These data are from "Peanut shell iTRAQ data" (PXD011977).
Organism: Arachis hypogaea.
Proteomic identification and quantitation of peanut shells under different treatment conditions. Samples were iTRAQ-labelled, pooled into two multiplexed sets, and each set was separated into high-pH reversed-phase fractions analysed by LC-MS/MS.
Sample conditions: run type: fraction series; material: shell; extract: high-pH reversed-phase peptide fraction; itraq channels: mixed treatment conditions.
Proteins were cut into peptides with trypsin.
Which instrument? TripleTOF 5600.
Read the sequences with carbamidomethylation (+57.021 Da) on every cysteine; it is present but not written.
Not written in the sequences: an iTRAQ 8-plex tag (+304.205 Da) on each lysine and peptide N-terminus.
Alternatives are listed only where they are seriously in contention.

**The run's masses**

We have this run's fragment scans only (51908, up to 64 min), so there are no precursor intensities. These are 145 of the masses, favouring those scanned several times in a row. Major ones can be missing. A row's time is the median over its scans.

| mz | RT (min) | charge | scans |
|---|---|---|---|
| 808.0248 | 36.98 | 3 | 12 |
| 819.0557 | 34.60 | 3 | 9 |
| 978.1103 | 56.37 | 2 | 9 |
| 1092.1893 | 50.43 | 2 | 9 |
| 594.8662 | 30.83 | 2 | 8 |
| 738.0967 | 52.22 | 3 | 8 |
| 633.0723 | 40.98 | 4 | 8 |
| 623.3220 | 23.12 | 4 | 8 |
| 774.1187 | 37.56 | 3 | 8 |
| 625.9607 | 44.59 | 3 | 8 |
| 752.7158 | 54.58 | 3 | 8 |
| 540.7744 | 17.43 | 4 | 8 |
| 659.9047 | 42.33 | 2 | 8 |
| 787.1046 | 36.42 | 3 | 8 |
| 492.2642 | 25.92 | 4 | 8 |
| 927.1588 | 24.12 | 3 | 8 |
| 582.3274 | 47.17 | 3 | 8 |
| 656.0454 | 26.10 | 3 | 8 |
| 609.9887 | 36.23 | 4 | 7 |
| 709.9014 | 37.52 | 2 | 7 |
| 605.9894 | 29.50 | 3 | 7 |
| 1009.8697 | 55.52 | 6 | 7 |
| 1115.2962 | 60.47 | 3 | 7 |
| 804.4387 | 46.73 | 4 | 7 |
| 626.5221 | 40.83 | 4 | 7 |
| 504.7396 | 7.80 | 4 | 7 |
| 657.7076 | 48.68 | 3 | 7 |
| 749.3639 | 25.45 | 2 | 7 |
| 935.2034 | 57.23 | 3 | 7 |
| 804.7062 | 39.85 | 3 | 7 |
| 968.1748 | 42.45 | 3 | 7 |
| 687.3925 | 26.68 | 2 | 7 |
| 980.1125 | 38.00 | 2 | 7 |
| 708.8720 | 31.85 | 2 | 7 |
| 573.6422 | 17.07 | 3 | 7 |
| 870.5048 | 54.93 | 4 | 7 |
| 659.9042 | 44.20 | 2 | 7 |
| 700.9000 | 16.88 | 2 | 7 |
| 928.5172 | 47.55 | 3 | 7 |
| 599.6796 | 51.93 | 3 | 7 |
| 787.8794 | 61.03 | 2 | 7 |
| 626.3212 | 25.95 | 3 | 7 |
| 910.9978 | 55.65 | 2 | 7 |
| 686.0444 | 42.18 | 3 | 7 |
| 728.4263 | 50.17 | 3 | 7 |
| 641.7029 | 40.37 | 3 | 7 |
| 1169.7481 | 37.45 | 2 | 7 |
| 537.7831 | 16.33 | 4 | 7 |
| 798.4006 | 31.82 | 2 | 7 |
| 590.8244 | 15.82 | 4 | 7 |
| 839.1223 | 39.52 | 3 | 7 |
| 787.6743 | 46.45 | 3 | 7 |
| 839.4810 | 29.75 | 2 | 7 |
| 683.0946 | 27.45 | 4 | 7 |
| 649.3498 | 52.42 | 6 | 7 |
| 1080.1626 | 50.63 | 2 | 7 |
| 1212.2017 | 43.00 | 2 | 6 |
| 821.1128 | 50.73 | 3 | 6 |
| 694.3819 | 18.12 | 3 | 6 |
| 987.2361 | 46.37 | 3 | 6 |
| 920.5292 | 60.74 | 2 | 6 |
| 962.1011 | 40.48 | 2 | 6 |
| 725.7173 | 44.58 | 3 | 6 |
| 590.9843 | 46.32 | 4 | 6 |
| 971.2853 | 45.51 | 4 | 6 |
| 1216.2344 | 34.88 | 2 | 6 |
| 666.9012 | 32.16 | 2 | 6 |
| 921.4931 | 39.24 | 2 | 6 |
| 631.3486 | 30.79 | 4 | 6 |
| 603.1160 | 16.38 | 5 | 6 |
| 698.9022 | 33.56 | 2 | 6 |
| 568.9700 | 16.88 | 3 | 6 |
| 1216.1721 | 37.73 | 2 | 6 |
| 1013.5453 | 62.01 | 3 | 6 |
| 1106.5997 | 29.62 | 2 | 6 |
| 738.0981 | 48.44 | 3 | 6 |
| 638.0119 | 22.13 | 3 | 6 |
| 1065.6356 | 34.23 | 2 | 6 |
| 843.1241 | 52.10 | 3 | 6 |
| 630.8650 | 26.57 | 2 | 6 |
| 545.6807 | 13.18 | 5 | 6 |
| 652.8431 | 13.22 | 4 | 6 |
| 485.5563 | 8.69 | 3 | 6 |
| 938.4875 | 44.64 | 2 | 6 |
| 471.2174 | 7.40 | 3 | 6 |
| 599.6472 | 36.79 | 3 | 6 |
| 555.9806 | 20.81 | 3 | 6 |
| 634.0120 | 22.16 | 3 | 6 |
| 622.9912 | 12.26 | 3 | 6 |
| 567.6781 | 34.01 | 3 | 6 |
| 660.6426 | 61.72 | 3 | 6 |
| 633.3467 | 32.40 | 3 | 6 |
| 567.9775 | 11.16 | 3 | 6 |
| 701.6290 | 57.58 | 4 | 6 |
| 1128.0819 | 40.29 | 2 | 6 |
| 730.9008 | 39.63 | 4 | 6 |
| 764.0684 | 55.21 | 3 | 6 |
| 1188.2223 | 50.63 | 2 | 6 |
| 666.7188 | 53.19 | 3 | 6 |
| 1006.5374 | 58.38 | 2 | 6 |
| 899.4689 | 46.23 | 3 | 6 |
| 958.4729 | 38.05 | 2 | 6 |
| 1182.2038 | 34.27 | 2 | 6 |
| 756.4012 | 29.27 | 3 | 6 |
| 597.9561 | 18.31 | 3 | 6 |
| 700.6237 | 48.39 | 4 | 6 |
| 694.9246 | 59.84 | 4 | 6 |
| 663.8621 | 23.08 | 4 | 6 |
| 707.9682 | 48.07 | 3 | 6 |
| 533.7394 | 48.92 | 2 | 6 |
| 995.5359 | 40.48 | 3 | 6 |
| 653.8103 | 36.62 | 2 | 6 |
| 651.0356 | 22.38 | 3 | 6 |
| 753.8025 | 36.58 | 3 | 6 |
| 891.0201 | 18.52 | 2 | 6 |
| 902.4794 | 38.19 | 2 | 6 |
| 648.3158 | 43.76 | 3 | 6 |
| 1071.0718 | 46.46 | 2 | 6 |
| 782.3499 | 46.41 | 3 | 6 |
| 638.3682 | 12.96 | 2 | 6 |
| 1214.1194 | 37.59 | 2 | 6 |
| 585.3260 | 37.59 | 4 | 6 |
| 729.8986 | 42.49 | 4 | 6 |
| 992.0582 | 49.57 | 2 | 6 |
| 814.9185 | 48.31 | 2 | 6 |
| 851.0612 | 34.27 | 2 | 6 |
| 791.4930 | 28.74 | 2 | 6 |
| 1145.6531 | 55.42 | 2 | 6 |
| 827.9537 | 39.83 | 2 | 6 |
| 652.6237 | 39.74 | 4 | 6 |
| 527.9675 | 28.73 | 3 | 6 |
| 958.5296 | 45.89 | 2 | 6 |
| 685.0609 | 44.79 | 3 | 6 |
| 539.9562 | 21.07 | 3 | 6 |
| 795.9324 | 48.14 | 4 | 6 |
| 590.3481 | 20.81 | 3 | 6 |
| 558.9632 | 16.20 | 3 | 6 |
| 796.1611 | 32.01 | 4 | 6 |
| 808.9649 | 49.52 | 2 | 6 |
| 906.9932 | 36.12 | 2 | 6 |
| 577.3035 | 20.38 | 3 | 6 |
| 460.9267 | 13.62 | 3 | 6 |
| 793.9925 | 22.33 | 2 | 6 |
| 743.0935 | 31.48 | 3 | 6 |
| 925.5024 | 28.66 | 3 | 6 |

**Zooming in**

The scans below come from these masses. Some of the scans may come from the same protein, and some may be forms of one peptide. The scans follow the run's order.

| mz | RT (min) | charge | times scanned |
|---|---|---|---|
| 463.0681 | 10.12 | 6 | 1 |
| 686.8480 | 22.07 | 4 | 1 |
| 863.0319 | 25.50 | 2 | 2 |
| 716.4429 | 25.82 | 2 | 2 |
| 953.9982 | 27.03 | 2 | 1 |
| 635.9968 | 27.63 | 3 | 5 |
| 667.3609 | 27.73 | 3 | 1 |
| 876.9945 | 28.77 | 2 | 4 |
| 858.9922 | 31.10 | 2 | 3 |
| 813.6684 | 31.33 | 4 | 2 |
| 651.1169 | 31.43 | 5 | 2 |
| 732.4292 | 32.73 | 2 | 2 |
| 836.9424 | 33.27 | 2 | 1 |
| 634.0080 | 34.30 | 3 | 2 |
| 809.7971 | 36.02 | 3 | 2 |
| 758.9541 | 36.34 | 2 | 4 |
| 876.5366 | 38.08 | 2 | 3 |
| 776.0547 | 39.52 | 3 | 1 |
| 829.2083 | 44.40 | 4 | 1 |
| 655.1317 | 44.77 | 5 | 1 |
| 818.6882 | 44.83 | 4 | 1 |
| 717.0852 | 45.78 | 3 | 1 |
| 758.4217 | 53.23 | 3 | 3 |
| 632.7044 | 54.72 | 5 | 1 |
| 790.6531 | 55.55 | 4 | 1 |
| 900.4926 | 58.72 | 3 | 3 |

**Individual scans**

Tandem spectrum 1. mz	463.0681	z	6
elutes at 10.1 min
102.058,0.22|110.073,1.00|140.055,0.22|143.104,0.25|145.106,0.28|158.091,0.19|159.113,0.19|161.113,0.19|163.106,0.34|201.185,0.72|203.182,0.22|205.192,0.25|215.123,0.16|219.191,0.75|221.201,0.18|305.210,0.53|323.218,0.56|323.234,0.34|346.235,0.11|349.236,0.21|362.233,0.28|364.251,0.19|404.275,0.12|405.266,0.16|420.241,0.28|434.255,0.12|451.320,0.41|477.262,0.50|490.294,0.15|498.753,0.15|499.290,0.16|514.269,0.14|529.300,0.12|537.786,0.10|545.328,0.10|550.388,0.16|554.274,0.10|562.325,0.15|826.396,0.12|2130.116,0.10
Ions assigned: none
Candidates: unknown

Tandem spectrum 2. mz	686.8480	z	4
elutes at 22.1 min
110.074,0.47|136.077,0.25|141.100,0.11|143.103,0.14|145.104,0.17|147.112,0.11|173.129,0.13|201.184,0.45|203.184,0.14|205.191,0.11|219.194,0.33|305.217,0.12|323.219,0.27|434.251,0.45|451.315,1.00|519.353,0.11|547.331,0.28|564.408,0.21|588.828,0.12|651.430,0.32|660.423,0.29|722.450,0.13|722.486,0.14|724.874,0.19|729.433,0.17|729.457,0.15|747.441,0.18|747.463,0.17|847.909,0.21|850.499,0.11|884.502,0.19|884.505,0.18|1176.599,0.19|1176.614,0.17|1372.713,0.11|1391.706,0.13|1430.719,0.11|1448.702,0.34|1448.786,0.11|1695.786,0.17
Ions assigned: [(451.315, "y(1) +K"), (564.408, "y(2) +I"), (651.430, "y(3) +S"), (434.251, "b(1) +E"), (547.331, "b(2) +L"), (660.423, "b(3) +I"), (747.463, "b(4) +S"), (884.505, "b(5) +H"), (1176.614, "b(7) +YE"), (1391.706, "b(9) +SQ"), (724.874, "b(10) 2+ +G"), (847.909, "b(12) 2+ +MD"), (729.433, "b(4)-H2O"), (1430.719, "b(10)-H2O"), (519.353, "a(2)"), (110.074, "immonium H"), (136.077, "immonium Y")]
Candidates:
  ELISHYESQGMDAQEASIK (99%)

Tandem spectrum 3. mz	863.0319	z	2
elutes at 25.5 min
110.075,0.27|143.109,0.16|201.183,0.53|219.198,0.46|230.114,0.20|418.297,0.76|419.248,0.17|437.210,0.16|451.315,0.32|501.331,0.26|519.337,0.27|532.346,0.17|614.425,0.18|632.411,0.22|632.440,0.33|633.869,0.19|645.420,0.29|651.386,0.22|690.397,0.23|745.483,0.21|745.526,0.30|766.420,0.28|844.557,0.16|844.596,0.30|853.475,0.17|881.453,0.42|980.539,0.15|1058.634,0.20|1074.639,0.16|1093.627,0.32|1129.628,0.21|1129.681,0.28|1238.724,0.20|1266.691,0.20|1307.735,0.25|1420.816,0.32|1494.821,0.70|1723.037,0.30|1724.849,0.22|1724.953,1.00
Ions assigned: [(451.315, "y(1) +K"), (651.386, "y(3) +AE"), (766.420, "y(4) +D"), (881.453, "y(5) +N[Deamidated]"), (980.539, "y(6) +V"), (1307.735, "y(9) +TIL"), (418.297, "b(1) +I"), (519.337, "b(2) +T"), (632.440, "b(3) +I"), (745.526, "b(4) +L"), (844.596, "b(5) +V"), (1074.639, "b(7) +N[Deamidated]D"), (501.331, "b(2)-H2O"), (614.425, "b(3)-H2O")]
Candidates:
  ITILVN[Deamidated]DAEK (90%)

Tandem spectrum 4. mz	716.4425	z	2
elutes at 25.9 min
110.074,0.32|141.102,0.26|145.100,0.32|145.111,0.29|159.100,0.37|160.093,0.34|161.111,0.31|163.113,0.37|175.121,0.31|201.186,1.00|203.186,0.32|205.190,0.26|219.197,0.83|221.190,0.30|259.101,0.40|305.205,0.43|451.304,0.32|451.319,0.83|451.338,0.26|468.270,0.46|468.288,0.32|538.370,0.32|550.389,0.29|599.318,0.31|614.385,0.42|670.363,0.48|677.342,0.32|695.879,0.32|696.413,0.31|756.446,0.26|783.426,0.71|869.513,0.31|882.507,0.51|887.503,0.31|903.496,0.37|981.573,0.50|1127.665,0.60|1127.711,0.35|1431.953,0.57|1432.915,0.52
Ions assigned: [(451.319, "y(1) +K"), (550.389, "y(2) +V"), (468.270, "b(1) +Y"), (599.318, "b(2) +M"), (670.363, "b(3) +A"), (783.426, "b(4) +L"), (882.507, "b(5) +V"), (981.573, "b(6) +V")]
Candidates:
  YMALVVK (99%)

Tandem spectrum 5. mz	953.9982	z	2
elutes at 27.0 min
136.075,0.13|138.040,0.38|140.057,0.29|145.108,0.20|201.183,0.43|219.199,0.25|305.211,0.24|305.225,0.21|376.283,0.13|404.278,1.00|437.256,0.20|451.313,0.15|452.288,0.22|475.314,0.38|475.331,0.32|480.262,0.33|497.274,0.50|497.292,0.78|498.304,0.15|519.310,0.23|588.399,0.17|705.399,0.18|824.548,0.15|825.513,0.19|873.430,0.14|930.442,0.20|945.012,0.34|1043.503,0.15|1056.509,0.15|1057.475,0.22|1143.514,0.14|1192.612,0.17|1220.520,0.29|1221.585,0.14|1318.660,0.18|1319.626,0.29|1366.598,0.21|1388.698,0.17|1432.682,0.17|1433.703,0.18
Ions assigned: [(497.292, "y(5)"), (1057.475, "y(10)"), (1220.520, "y(11) +Y"), (1319.626, "y(12) +V"), (1432.682, "y(13) +L"), (404.278, "b(1) +V"), (475.314, "b(2) +A"), (588.399, "b(3) +L"), (480.262, "y(5)-NH3"), (376.283, "a(1)"), (945.012, "p-H2O 2+"), (136.075, "immonium Y"), (305.211, "tag ion")]
Candidates:
  VALVYGQMN[Deamidated]EPPGAR (40%)
  VALVYGQ[Deamidated]MNEPPGAR (25%)
Too few site-determining ions to place the modification firmly.

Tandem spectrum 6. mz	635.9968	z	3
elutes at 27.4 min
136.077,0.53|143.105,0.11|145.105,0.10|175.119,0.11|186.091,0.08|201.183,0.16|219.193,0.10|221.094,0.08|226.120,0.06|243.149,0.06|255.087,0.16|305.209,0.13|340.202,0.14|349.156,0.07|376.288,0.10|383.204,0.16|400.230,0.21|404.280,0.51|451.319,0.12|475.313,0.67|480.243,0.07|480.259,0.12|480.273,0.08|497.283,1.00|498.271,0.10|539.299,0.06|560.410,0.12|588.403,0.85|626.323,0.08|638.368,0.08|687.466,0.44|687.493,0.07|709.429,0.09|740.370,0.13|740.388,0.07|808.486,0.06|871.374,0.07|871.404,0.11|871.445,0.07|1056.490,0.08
Ions assigned: [(175.119, "y(1) +R"), (400.230, "y(4) +PGA"), (497.283, "y(5) +P"), (626.323, "y(6) +E"), (740.370, "y(7) +N"), (871.404, "y(8) +M"), (1056.490, "y(10) +GQ"), (404.280, "b(1) +V"), (475.313, "b(2) +A"), (588.403, "b(3) +L"), (687.466, "b(4) +V"), (383.204, "y(4)-NH3"), (480.259, "y(5)-NH3"), (376.288, "a(1)"), (560.410, "a(3)"), (221.094, "YG internal"), (226.120, "PGA internal"), (136.077, "immonium Y")]
Candidates:
  VALVYGQMNEPPGAR (99%)

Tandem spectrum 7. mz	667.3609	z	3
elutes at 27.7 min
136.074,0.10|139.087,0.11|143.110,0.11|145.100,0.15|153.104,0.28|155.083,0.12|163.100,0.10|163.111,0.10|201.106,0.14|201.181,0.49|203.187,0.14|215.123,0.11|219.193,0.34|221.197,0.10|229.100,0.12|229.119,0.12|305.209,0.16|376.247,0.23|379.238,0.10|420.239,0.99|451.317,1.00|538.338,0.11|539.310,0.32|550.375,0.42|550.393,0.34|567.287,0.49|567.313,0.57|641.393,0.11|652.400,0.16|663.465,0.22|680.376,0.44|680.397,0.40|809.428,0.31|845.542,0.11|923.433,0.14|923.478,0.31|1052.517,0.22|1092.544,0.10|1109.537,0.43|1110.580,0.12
Ions assigned: [(451.317, "y(1) +K"), (550.393, "y(2) +V"), (663.465, "y(3) +L"), (539.310, "y(7) 2+"), (420.239, "b(1) +D"), (567.313, "b(2) +F"), (680.397, "b(3) +I"), (809.428, "b(4) +E"), (923.478, "b(5) +N"), (1052.517, "b(6) +E"), (1109.537, "b(7) +G"), (652.400, "a(3)"), (155.083, "GP internal"), (201.106, "PM-CO internal"), (229.100, "PM internal"), (305.209, "tag ion")]
Candidates:
  DFIENEGPMLVK (99%)

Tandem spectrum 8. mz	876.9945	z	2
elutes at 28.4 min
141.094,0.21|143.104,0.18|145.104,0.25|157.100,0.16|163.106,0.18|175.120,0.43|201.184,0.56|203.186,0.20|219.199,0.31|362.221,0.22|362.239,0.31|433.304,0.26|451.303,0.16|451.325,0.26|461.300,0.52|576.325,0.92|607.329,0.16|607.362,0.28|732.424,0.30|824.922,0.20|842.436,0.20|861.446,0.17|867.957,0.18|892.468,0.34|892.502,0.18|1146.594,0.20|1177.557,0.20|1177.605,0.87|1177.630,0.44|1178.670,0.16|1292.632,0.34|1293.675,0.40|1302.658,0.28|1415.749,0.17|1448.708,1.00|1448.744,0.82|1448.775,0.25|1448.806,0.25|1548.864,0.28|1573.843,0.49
Ions assigned: [(175.120, "y(1) +R"), (607.362, "y(5)"), (892.502, "y(8) +GVE"), (1177.630, "y(11) +GVE"), (1292.632, "y(12) +D"), (362.239, "b(1) +G"), (461.300, "b(2) +V"), (576.325, "b(3) +D"), (732.424, "b(5) +GV"), (861.446, "b(6) +E"), (1146.594, "b(9) +GVE"), (1415.749, "b(12) +GVL"), (433.304, "a(2)"), (867.957, "p-H2O 2+")]
Candidates:
  GVDGVEGVEGVLYR (99%)

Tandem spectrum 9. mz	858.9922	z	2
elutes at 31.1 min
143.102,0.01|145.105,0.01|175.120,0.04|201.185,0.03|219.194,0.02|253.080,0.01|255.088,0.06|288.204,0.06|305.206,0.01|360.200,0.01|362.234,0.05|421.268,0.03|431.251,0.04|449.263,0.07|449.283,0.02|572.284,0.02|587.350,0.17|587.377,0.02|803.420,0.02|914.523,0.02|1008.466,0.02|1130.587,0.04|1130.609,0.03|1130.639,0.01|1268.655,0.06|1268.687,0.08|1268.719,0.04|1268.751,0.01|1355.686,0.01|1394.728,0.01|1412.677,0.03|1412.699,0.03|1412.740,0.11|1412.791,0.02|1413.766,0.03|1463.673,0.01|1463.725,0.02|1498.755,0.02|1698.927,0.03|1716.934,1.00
Ions assigned: [(175.120, "y(1) +R"), (288.204, "y(2) +I"), (587.350, "y(5) +GLE"), (914.523, "y(8) +LVD"), (1268.687, "y(12)"), (362.234, "b(1) +G"), (449.263, "b(2) +S"), (803.420, "b(6)"), (1130.609, "b(9) +LVD"), (431.251, "b(2)-H2O"), (421.268, "a(2)"), (1716.934, "p")]
Candidates:
  GSPGAELVDGLEIR (90%)

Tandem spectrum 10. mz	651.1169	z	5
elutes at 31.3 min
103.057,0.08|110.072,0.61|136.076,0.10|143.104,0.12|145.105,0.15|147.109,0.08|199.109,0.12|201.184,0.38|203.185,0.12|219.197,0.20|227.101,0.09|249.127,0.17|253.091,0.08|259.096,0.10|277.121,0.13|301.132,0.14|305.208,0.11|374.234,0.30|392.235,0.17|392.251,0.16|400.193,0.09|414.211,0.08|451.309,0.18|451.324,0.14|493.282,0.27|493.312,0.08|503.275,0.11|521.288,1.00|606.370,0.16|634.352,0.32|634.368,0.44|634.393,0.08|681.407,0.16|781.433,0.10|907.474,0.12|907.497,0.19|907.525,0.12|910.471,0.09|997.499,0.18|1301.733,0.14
Ions assigned: [(451.324, "y(1) +K"), (681.407, "y(3) +TE"), (907.497, "y(5) +PE"), (392.251, "b(1) +S"), (521.288, "b(2) +E"), (634.368, "b(3) +L"), (781.433, "b(4) +F"), (910.471, "b(5) +E"), (503.275, "b(2)-H2O"), (606.370, "a(3)"), (199.109, "PE-CO internal"), (227.101, "PE internal"), (253.091, "DH internal"), (414.211, "YHI internal"), (110.072, "immonium H"), (136.076, "immonium Y")]
Candidates:
  SELFEEAGEDHVYHIFHPETEK (90%)

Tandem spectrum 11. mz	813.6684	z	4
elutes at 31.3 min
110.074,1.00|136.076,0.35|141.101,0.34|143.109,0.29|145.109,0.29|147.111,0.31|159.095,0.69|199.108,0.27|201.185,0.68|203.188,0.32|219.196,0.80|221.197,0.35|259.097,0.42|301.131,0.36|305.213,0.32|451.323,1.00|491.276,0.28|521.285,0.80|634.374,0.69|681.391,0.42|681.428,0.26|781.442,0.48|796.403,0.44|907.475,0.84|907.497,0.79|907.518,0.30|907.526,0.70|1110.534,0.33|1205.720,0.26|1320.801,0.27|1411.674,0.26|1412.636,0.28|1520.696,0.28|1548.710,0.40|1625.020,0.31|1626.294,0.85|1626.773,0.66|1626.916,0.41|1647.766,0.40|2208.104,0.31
The same neutral mass as scan 10, in a different charge state and at about the same time. Recurring here: that scan's b(2), b(3), b(4), y(1) and y(5).
Ions assigned: [(451.323, "y(1) +K"), (907.497, "y(5)"), (521.285, "b(2) +SE"), (634.374, "b(3) +L"), (781.442, "b(4) +F"), (1411.674, "b(10)"), (1548.710, "b(11) +H"), (1647.766, "b(12) +V"), (110.074, "immonium H"), (136.076, "immonium Y"), (305.213, "tag ion")]
Candidates:
  SELFEEAGEDHVYHIFHPETEK (90%)

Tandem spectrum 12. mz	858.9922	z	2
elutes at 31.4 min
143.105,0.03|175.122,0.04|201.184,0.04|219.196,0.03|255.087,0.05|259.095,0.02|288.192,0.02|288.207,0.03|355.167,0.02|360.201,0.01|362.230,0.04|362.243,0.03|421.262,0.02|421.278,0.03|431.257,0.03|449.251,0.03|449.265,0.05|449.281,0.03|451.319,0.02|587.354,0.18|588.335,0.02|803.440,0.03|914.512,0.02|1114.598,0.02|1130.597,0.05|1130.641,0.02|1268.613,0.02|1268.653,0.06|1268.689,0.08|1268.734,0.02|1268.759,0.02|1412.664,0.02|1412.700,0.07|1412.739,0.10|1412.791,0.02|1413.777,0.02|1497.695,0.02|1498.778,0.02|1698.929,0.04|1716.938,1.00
Same precursor as scan 9 and at about the same time. Recurring here: that scan's b(1), b(2), b(9), y(1), y(2), y(5) and y(12).
Ions assigned: [(175.122, "y(1) +R"), (288.207, "y(2) +I"), (587.354, "y(5) +GLE"), (1114.598, "y(10)"), (1268.689, "y(12) +PG"), (362.230, "b(1) +G"), (449.265, "b(2) +S"), (1130.597, "b(9)"), (449.251, "y(8)-NH3 2+"), (431.257, "b(2)-H2O"), (421.278, "a(2)"), (1716.938, "p")]
Candidates:
  GSPGAELVDGLEIR (90%)

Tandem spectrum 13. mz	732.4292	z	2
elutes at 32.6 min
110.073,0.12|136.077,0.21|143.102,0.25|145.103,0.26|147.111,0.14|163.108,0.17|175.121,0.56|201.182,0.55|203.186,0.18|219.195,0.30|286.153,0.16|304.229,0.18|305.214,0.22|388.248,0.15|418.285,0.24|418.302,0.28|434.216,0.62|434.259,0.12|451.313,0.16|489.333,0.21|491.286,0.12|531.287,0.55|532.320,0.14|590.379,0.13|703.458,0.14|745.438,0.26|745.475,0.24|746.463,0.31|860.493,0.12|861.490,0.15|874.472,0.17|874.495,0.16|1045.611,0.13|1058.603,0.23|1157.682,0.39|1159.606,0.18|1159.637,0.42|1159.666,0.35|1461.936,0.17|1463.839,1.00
Ions assigned: [(175.121, "y(1) +R"), (434.216, "y(3) +MQ"), (874.472, "y(7)"), (1058.603, "y(9) +AL"), (590.379, "b(3) +TAL"), (703.458, "b(4) +L"), (286.153, "y(2)-NH3"), (305.214, "tag ion")]
Candidates:
  TALLVIDMQR (99%)

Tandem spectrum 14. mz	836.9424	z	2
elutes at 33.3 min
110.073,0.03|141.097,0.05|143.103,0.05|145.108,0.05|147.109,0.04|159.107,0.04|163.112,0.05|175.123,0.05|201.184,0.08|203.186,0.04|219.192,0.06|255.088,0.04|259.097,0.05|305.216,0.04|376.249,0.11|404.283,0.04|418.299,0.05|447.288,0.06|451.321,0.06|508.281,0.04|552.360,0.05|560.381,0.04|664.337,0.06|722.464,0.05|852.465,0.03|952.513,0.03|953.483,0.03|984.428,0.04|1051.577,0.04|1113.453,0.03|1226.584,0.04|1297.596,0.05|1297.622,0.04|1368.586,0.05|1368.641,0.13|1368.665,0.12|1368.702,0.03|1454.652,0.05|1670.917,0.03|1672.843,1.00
Ions assigned: [(508.281, "y(4)"), (984.428, "y(8)"), (1226.584, "y(10) +IE"), (1297.596, "y(11) +A"), (376.249, "b(1) +A"), (447.288, "b(2) +A"), (560.381, "b(3) +I"), (1672.843, "p")]
Candidates:
  AAIESEMEVFSR (90%)

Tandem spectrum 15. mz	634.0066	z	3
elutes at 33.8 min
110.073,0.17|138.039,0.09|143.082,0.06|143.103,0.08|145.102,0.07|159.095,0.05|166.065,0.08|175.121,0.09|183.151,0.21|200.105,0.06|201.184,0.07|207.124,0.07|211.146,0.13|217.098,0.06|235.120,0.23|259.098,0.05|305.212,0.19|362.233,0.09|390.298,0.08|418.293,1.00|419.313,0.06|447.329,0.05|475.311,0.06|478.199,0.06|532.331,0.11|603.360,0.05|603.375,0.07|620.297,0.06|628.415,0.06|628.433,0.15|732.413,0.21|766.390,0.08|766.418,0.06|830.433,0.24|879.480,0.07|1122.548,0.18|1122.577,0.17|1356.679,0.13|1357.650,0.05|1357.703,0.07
Ions assigned: [(175.121, "y(1) +R"), (620.297, "y(4) +WCV"), (830.433, "y(6) +PL"), (362.233, "b(1) +G"), (475.311, "b(2) +I"), (532.331, "b(3) +G"), (603.375, "b(4) +A"), (732.413, "b(5) +E"), (447.329, "a(2)"), (305.212, "tag ion")]
Candidates:
  GIGAEPIQPLWCVR (99%)

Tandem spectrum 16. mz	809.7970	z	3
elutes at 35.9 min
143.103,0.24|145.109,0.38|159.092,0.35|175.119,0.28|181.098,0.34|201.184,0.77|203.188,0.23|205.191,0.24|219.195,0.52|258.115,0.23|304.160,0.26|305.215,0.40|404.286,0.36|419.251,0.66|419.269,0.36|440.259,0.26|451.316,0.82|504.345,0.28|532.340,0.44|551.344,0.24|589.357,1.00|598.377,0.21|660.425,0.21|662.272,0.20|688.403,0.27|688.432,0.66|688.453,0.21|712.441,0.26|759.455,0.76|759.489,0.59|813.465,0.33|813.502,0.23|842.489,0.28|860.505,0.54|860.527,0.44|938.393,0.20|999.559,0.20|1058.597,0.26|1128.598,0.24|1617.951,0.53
Ions assigned: [(451.316, "y(1) +K"), (598.377, "y(2) +F"), (712.441, "y(3) +N"), (813.465, "y(4) +T"), (999.559, "y(5) +W"), (1128.598, "y(6) +E"), (419.251, "b(1) +N"), (532.340, "b(2) +I"), (589.357, "b(3) +G"), (688.432, "b(4) +V"), (759.455, "b(5) +A"), (860.505, "b(6) +T"), (1058.597, "b(8) +PT"), (842.489, "b(6)-H2O"), (504.345, "a(2)"), (660.425, "a(4)"), (159.092, "immonium W")]
Candidates:
  NIGVATPTLQEWTNFK (99%)

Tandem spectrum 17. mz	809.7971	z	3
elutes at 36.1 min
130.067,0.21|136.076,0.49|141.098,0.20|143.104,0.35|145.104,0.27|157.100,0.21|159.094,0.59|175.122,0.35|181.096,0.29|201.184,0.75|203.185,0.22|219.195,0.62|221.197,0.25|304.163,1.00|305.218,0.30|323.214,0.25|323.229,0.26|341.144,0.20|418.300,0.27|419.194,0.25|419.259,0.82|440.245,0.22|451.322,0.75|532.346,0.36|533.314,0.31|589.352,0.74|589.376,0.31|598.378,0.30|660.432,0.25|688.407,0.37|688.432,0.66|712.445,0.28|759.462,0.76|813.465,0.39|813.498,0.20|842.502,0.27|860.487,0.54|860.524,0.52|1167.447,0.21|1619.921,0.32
Same precursor as scan 16 and at about the same time. Recurring here: scan 16's b(2), b(3), b(4), b(5), b(6), y(1), y(2) and y(4).
Ions assigned: [(451.322, "y(1) +K"), (598.378, "y(2) +F"), (813.465, "y(4) +TN"), (419.259, "b(1) +N"), (532.346, "b(2) +I"), (589.352, "b(3) +G"), (688.432, "b(4) +V"), (759.462, "b(5) +A"), (860.524, "b(6) +T"), (842.502, "b(6)-H2O"), (159.094, "immonium W")]
Candidates:
  NIGVATPTLQEWTNFK (99%)

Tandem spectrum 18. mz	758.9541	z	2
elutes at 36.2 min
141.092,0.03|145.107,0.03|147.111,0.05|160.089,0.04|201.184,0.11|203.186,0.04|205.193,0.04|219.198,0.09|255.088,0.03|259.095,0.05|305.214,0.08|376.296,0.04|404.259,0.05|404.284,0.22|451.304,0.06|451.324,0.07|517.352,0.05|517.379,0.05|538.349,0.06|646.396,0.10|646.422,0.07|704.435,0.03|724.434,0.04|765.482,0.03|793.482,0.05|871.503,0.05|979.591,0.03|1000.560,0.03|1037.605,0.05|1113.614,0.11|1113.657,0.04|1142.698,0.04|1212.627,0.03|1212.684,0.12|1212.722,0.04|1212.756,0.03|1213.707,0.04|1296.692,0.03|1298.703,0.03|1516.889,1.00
Ions assigned: [(451.324, "y(1) +K"), (538.349, "y(2) +S"), (724.434, "y(3) +W"), (871.503, "y(4) +F"), (1000.560, "y(5) +E"), (1113.614, "y(6) +L"), (404.284, "b(1) +V"), (646.396, "b(3) +LE"), (793.482, "b(4) +F"), (376.296, "a(1)"), (765.482, "a(4)"), (305.214, "tag ion")]
Candidates:
  VLEFWSK (99%)

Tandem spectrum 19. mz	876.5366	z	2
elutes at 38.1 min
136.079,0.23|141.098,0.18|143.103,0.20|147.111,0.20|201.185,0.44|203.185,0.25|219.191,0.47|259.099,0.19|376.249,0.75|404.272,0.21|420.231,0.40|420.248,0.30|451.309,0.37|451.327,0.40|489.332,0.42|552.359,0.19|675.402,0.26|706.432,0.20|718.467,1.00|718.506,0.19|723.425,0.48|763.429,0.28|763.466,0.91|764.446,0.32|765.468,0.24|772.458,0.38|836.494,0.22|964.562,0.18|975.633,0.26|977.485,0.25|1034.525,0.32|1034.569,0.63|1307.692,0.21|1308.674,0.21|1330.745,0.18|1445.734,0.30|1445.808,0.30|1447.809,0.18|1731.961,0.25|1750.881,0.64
Ions assigned: [(451.327, "y(1) +K"), (718.467, "y(4) +PGI"), (376.249, "b(1) +A"), (489.332, "b(2) +I"), (675.402, "b(3) +W"), (1034.569, "b(6) +MLD")]
Candidates:
  AIWMLDPGIK (99%)

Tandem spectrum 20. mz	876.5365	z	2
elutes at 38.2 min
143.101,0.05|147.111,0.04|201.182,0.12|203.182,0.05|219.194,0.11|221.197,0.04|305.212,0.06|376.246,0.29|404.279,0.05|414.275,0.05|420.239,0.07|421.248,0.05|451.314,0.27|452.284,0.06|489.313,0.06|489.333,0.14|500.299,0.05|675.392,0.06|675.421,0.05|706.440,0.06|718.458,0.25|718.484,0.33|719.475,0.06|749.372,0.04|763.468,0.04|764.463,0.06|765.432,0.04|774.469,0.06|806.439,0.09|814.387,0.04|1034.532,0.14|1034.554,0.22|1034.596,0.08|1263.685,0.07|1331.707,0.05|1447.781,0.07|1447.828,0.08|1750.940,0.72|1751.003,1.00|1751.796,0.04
The same precursor as scan 19 and at about the same time. Recurring here: that scan's b(1), b(2), b(6) and y(4).
Ions assigned: [(451.314, "y(1) +K"), (718.484, "y(4) +PGI"), (1263.685, "y(8)"), (376.246, "b(1) +A"), (489.333, "b(2) +I"), (675.421, "b(3) +W"), (806.439, "b(4) +M"), (1034.554, "b(6) +LD"), (305.212, "tag ion")]
Candidates:
  AIWMLDPGIK (99%)

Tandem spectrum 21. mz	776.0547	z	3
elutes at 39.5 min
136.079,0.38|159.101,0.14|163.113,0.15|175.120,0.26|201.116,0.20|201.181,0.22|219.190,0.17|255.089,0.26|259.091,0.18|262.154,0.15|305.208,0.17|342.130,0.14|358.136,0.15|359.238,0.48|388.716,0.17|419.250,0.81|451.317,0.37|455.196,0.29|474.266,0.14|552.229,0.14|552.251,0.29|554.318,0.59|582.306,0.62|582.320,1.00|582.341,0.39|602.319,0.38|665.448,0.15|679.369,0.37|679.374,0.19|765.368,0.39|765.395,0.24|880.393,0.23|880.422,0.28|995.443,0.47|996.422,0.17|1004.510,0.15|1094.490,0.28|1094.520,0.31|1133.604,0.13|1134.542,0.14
Ions assigned: [(175.120, "y(1) +R"), (359.238, "y(3) +AL"), (474.266, "y(4) +D"), (602.319, "y(6) +GA"), (765.395, "y(7) +Y"), (880.422, "y(8) +D"), (995.443, "y(9) +D"), (1094.520, "y(10) +V"), (419.250, "b(1) +N"), (582.320, "b(2) +Y"), (679.369, "b(3) +P"), (1004.510, "b(6) +PPM"), (554.318, "a(2)"), (455.196, "PPME internal"), (552.251, "PPPME internal"), (136.079, "immonium Y")]
Candidates:
  NYPPPMEVVDDYGADALR (99%)

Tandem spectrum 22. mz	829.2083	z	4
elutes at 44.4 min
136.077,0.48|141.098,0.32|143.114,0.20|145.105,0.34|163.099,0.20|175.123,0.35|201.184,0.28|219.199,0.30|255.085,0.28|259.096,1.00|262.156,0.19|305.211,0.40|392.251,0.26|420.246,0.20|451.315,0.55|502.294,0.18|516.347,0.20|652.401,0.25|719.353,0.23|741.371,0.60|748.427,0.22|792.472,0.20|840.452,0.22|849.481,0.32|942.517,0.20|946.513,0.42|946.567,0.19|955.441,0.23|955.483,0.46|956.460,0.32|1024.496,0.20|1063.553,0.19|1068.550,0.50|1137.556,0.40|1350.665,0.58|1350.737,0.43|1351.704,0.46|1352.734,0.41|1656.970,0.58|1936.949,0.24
Ions assigned: [(502.294, "y(4)"), (748.427, "y(6) +FV"), (849.481, "y(7) +T"), (942.517, "y(14) 2+"), (392.251, "b(1) +S"), (741.371, "b(4) +FSD"), (840.452, "b(5) +V"), (955.483, "b(6) +D"), (1068.550, "b(7) +I"), (1137.556, "b(8)-H2O"), (136.077, "immonium Y"), (305.211, "tag ion")]
Candidates:
  SFSDVDISFQTKPGSYPTFVLVDR (90%)

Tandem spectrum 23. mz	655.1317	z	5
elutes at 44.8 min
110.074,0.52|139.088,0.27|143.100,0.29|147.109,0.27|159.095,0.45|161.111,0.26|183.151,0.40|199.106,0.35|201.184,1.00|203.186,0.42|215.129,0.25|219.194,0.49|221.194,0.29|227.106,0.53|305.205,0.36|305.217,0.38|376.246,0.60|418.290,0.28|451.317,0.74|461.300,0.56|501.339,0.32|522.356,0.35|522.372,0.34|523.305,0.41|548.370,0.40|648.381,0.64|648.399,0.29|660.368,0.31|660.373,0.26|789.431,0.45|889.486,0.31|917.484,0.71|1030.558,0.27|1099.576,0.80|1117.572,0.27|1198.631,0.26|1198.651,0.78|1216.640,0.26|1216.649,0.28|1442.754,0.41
Ions assigned: [(451.317, "y(1) +K"), (522.356, "y(2) +A"), (376.246, "b(1) +A"), (660.373, "b(3) +FH"), (789.431, "b(4) +E"), (917.484, "b(5) +Q"), (1030.558, "b(6) +L"), (1216.649, "b(8) +SV"), (1442.754, "b(10) +PE"), (1099.576, "b(7)-H2O"), (1198.651, "b(8)-H2O"), (889.486, "a(5)"), (110.074, "immonium H")]
Candidates:
  AFHEQLSVPEITSAVFEPSNMMAK (90%)

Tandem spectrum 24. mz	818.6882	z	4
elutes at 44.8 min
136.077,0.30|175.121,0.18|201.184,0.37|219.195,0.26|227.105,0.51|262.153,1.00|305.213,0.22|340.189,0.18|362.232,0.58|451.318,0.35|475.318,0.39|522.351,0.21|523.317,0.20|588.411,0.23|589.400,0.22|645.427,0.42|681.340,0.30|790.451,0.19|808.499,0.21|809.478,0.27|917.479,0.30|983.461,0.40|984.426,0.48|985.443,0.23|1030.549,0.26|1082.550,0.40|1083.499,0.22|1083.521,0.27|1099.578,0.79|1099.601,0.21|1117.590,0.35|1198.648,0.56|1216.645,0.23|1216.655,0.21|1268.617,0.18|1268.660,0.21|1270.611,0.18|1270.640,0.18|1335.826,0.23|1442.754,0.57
The same neutral mass as scan 23, at another charge and at about the same time. Shared peaks include scan 23's b(5), b(6), b(8), b(10), y(1) and y(2).
Ions assigned: [(451.318, "y(1) +K"), (522.351, "y(2) +A"), (1082.550, "y(7)"), (523.317, "b(2) +AF"), (917.479, "b(5) +HEQ"), (1030.549, "b(6) +L"), (1117.590, "b(7) +S"), (1216.655, "b(8) +V"), (1442.754, "b(10) +PE"), (1099.578, "b(7)-H2O"), (1198.648, "b(8)-H2O"), (305.213, "tag ion")]
Candidates:
  AFHEQLSVPEITSAVFEPSNMMAK (90%)

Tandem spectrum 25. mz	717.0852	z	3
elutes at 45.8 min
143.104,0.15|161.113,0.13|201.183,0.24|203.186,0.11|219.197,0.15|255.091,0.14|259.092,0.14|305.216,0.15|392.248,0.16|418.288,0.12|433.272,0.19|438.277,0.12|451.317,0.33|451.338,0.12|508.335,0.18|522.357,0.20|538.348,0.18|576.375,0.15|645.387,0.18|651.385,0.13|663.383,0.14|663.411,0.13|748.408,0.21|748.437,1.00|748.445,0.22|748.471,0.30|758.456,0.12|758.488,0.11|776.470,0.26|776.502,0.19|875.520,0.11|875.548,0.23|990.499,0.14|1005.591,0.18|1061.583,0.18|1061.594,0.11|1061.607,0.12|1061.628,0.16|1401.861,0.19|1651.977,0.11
Ions assigned: [(451.317, "y(1) +K"), (522.357, "y(2) +A"), (651.385, "y(3) +E"), (748.445, "y(4) +P"), (392.248, "b(1) +S"), (576.375, "b(3) +IA"), (663.411, "b(4) +S"), (776.470, "b(5) +L"), (875.548, "b(6) +V"), (1061.607, "b(8) +EG"), (645.387, "b(4)-H2O"), (758.456, "b(5)-H2O")]
Candidates:
  SIASLVEGLNIPEAK (99%)

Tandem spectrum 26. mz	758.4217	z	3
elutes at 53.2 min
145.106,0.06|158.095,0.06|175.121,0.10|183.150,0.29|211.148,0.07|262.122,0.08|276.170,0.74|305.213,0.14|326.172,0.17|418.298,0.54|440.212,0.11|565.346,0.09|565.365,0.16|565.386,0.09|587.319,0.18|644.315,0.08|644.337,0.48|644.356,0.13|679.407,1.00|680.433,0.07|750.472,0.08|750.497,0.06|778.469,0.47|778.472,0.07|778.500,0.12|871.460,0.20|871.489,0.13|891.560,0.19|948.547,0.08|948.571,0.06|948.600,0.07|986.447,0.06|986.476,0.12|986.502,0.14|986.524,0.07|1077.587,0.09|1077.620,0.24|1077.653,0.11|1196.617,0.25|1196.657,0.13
Ions assigned: [(175.121, "y(1) +R"), (276.170, "y(2) +T"), (587.319, "y(5) +PVD"), (644.337, "y(6) +G"), (871.460, "y(8) +NL"), (986.502, "y(9) +D"), (1196.617, "y(11) +PI"), (418.298, "b(1) +I"), (565.365, "b(2) +F"), (679.407, "b(3) +N"), (778.472, "b(4) +V"), (891.560, "b(5) +L"), (948.571, "b(6) +G"), (1077.620, "b(7) +E"), (158.095, "y(1)-NH3"), (326.172, "PID internal"), (440.212, "PIDN internal"), (305.213, "tag ion")]
Candidates:
  IFNVLGEPIDNLGPVDTR (99%)

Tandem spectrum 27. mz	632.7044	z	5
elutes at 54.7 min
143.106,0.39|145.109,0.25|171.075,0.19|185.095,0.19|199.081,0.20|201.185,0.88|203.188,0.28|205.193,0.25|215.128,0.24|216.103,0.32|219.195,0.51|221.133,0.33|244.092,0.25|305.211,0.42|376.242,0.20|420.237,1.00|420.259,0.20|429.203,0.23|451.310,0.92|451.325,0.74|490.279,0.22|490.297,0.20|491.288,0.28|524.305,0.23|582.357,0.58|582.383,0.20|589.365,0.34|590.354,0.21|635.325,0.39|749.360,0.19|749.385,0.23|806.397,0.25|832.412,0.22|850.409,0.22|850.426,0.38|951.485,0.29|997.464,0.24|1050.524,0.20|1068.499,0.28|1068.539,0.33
Ions assigned: [(451.325, "y(1) +K"), (582.357, "y(2) +M"), (420.237, "b(1) +D"), (635.325, "b(3) +SQ"), (749.385, "b(4) +N"), (850.426, "b(5) +T"), (1068.539, "b(7) +FA"), (832.412, "b(5)-H2O"), (1050.524, "b(7)-H2O")]
Candidates:
  DSQNTFAMLTTFNEVDMTNLMK (90%)

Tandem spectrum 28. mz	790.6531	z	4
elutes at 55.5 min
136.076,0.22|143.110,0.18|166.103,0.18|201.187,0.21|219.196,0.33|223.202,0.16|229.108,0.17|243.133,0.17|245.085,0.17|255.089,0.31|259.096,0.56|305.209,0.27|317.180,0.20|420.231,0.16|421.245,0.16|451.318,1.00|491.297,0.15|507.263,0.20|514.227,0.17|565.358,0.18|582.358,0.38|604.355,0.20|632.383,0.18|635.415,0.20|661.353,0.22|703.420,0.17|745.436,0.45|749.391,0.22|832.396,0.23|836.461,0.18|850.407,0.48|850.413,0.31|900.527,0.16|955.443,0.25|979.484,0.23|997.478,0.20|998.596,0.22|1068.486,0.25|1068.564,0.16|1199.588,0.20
Same neutral mass as scan 27, in a different charge state. Recurring here: scan 27's b(1), b(5), y(1) and y(2).
Ions assigned: [(451.318, "y(1) +K"), (582.358, "y(2) +M"), (420.231, "b(1) +D"), (507.263, "b(2) +S"), (850.413, "b(5) +QNT"), (997.478, "b(6) +F"), (1199.588, "b(8) +AM"), (832.396, "b(5)-H2O"), (979.484, "b(6)-H2O"), (305.209, "tag ion")]
Candidates:
  DSQNTFAMLTTFNEVDMTNLMK (90%)

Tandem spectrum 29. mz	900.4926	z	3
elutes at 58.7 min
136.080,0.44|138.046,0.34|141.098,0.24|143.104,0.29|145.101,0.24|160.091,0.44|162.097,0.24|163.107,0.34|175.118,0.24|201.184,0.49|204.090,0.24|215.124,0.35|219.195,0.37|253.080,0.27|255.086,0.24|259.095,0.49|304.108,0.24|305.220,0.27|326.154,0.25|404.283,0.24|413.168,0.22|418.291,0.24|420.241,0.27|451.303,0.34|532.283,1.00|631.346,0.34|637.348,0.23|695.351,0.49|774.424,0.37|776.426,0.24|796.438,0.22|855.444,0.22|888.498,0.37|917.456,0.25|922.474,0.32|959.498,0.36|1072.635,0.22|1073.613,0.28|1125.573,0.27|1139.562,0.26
Ions assigned: [(175.118, "y(1) +R"), (532.283, "y(4) +PYP"), (631.346, "y(5) +V")]
Candidates:
  FDGALNVDVTEFQTNLVPYPR (35%)
  FDGAINVDVTEFQTNLVPYPR (20%)
I/L variants: identical fragment masses.

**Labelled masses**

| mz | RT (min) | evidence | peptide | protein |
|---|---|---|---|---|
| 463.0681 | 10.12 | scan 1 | unassigned | - |
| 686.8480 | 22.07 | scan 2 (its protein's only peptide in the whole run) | ELISHYESQGMDAQEASIK | Uncharacterized protein (A0A444XZG5) (rests on one peptide) |
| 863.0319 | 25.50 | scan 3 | ITILVN[Deamidated]DAEK | ATP synthase subunit beta, plastid (A0A445AGZ1) |
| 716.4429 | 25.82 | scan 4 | YMALVVK | NAD(P)H dehydrogenase (quinone) (A0A444WS95) |
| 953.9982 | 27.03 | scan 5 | VALVYGQMN[Deamidated]EPPGAR (only a guess) | ATP synthase subunit beta, plastid (A0A445AGZ1), if the peptide is right |
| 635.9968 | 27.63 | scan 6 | VALVYGQMNEPPGAR | ATP synthase subunit beta, plastid (A0A445AGZ1) |
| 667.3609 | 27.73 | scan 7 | DFIENEGPMLVK | Putative inactive nicotinamidase (A0A6B9V602) (or a close relative) |
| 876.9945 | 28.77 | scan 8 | GVDGVEGVEGVLYR | NAD(P)H dehydrogenase (quinone) (A0A444WS95) |
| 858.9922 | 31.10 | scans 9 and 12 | GSPGAELVDGLEIR | Putative inactive nicotinamidase (A0A6B9V602) |
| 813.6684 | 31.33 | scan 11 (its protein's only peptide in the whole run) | SELFEEAGEDHVYHIFHPETEK | Alpha/beta hydrolase fold-3 domain-containing protein (A0A445D803) (rests on one peptide) |
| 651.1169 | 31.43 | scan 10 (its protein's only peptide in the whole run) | SELFEEAGEDHVYHIFHPETEK | Alpha/beta hydrolase fold-3 domain-containing protein (A0A445D803) (rests on one peptide) |
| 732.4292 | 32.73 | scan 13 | TALLVIDMQR | Putative inactive nicotinamidase (A0A6B9V602) |
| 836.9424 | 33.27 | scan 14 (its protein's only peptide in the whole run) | AAIESEMEVFSR | SLH domain-containing protein (A0A444YXI4) (rests on one peptide) |
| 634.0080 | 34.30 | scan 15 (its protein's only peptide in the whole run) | GIGAEPIQPLWCVR | Beta-hexosaminidase (A0A444Y171) (rests on one peptide) |
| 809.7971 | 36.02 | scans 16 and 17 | NIGVATPTLQEWTNFK | Putative inactive nicotinamidase (A0A6B9V602) |
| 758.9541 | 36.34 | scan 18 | VLEFWSK | isoleucine--tRNA ligase (A0A445D7A9) |
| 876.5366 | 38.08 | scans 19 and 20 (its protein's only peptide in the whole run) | AIWMLDPGIK | DUF5110 domain-containing protein (A0A444WVB5) (rests on one peptide) |
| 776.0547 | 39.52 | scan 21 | NYPPPMEVVDDYGADALR | isoleucine--tRNA ligase (A0A445D7A9) |
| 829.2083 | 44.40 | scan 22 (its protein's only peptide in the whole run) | SFSDVDISFQTKPGSYPTFVLVDR | EGF-like calcium-binding domain-containing protein (A0A444ZKV4) (rests on one peptide) |
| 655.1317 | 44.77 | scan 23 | AFHEQLSVPEITSAVFEPSNMMAK | a variant or close relative of Tubulin alpha chain (A0A445BU13) |
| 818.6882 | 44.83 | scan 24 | AFHEQLSVPEITSAVFEPSNMMAK | a variant or close relative of Tubulin alpha chain (A0A445BU13) |
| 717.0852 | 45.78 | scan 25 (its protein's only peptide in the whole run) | SIASLVEGLNIPEAK | Mevalonate kinase (A0A445CW20) (rests on one peptide) |
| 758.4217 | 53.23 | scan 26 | IFNVLGEPIDNLGPVDTR | ATP synthase subunit beta, plastid (A0A445AGZ1) |
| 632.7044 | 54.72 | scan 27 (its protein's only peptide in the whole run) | DSQNTFAMLTTFNEVDMTNLMK | dihydrolipoyllysine-residue succinyltransferase (A0A445C3D4) (rests on one peptide) |
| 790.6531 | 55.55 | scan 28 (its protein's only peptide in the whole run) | DSQNTFAMLTTFNEVDMTNLMK | dihydrolipoyllysine-residue succinyltransferase (A0A445C3D4) (rests on one peptide) |
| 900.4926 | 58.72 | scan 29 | FDGALNVDVTEFQTNLVPYPR (only a guess) | Tubulin alpha chain (A0A445BU13), if the peptide is right |

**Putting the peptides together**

- Scans 3, 6 and 26: 3 peptides of ATP synthase subunit beta, plastid (Ahy_B02g059665, A0A445AGZ1). These scans cover residues 104-121, 226-240 and 557-566 of its 617 residues. Scan 5 may belong here too.
- Scans 4 and 8: 2 peptides of NAD(P)H dehydrogenase (quinone) (Ahy_Scaffold1g106808, A0A444WS95). These scans cover residues 89-102 and 255-261 of its 265 residues.
- Scans 7, 9, 12, 13, 16 and 17: 4 peptides of Putative inactive nicotinamidase (DS421_19g639240, A0A6B9V602). These scans cover residues 86-107, 163-176 and 257-272 of its 273 residues. 1 of the peptides could also come from a close relative.
- Scans 18 and 21: 2 peptides of isoleucine--tRNA ligase (Ahy_A05g024756, A0A445D7A9). These scans cover residues 19-25 and 638-655 of its 1195 residues.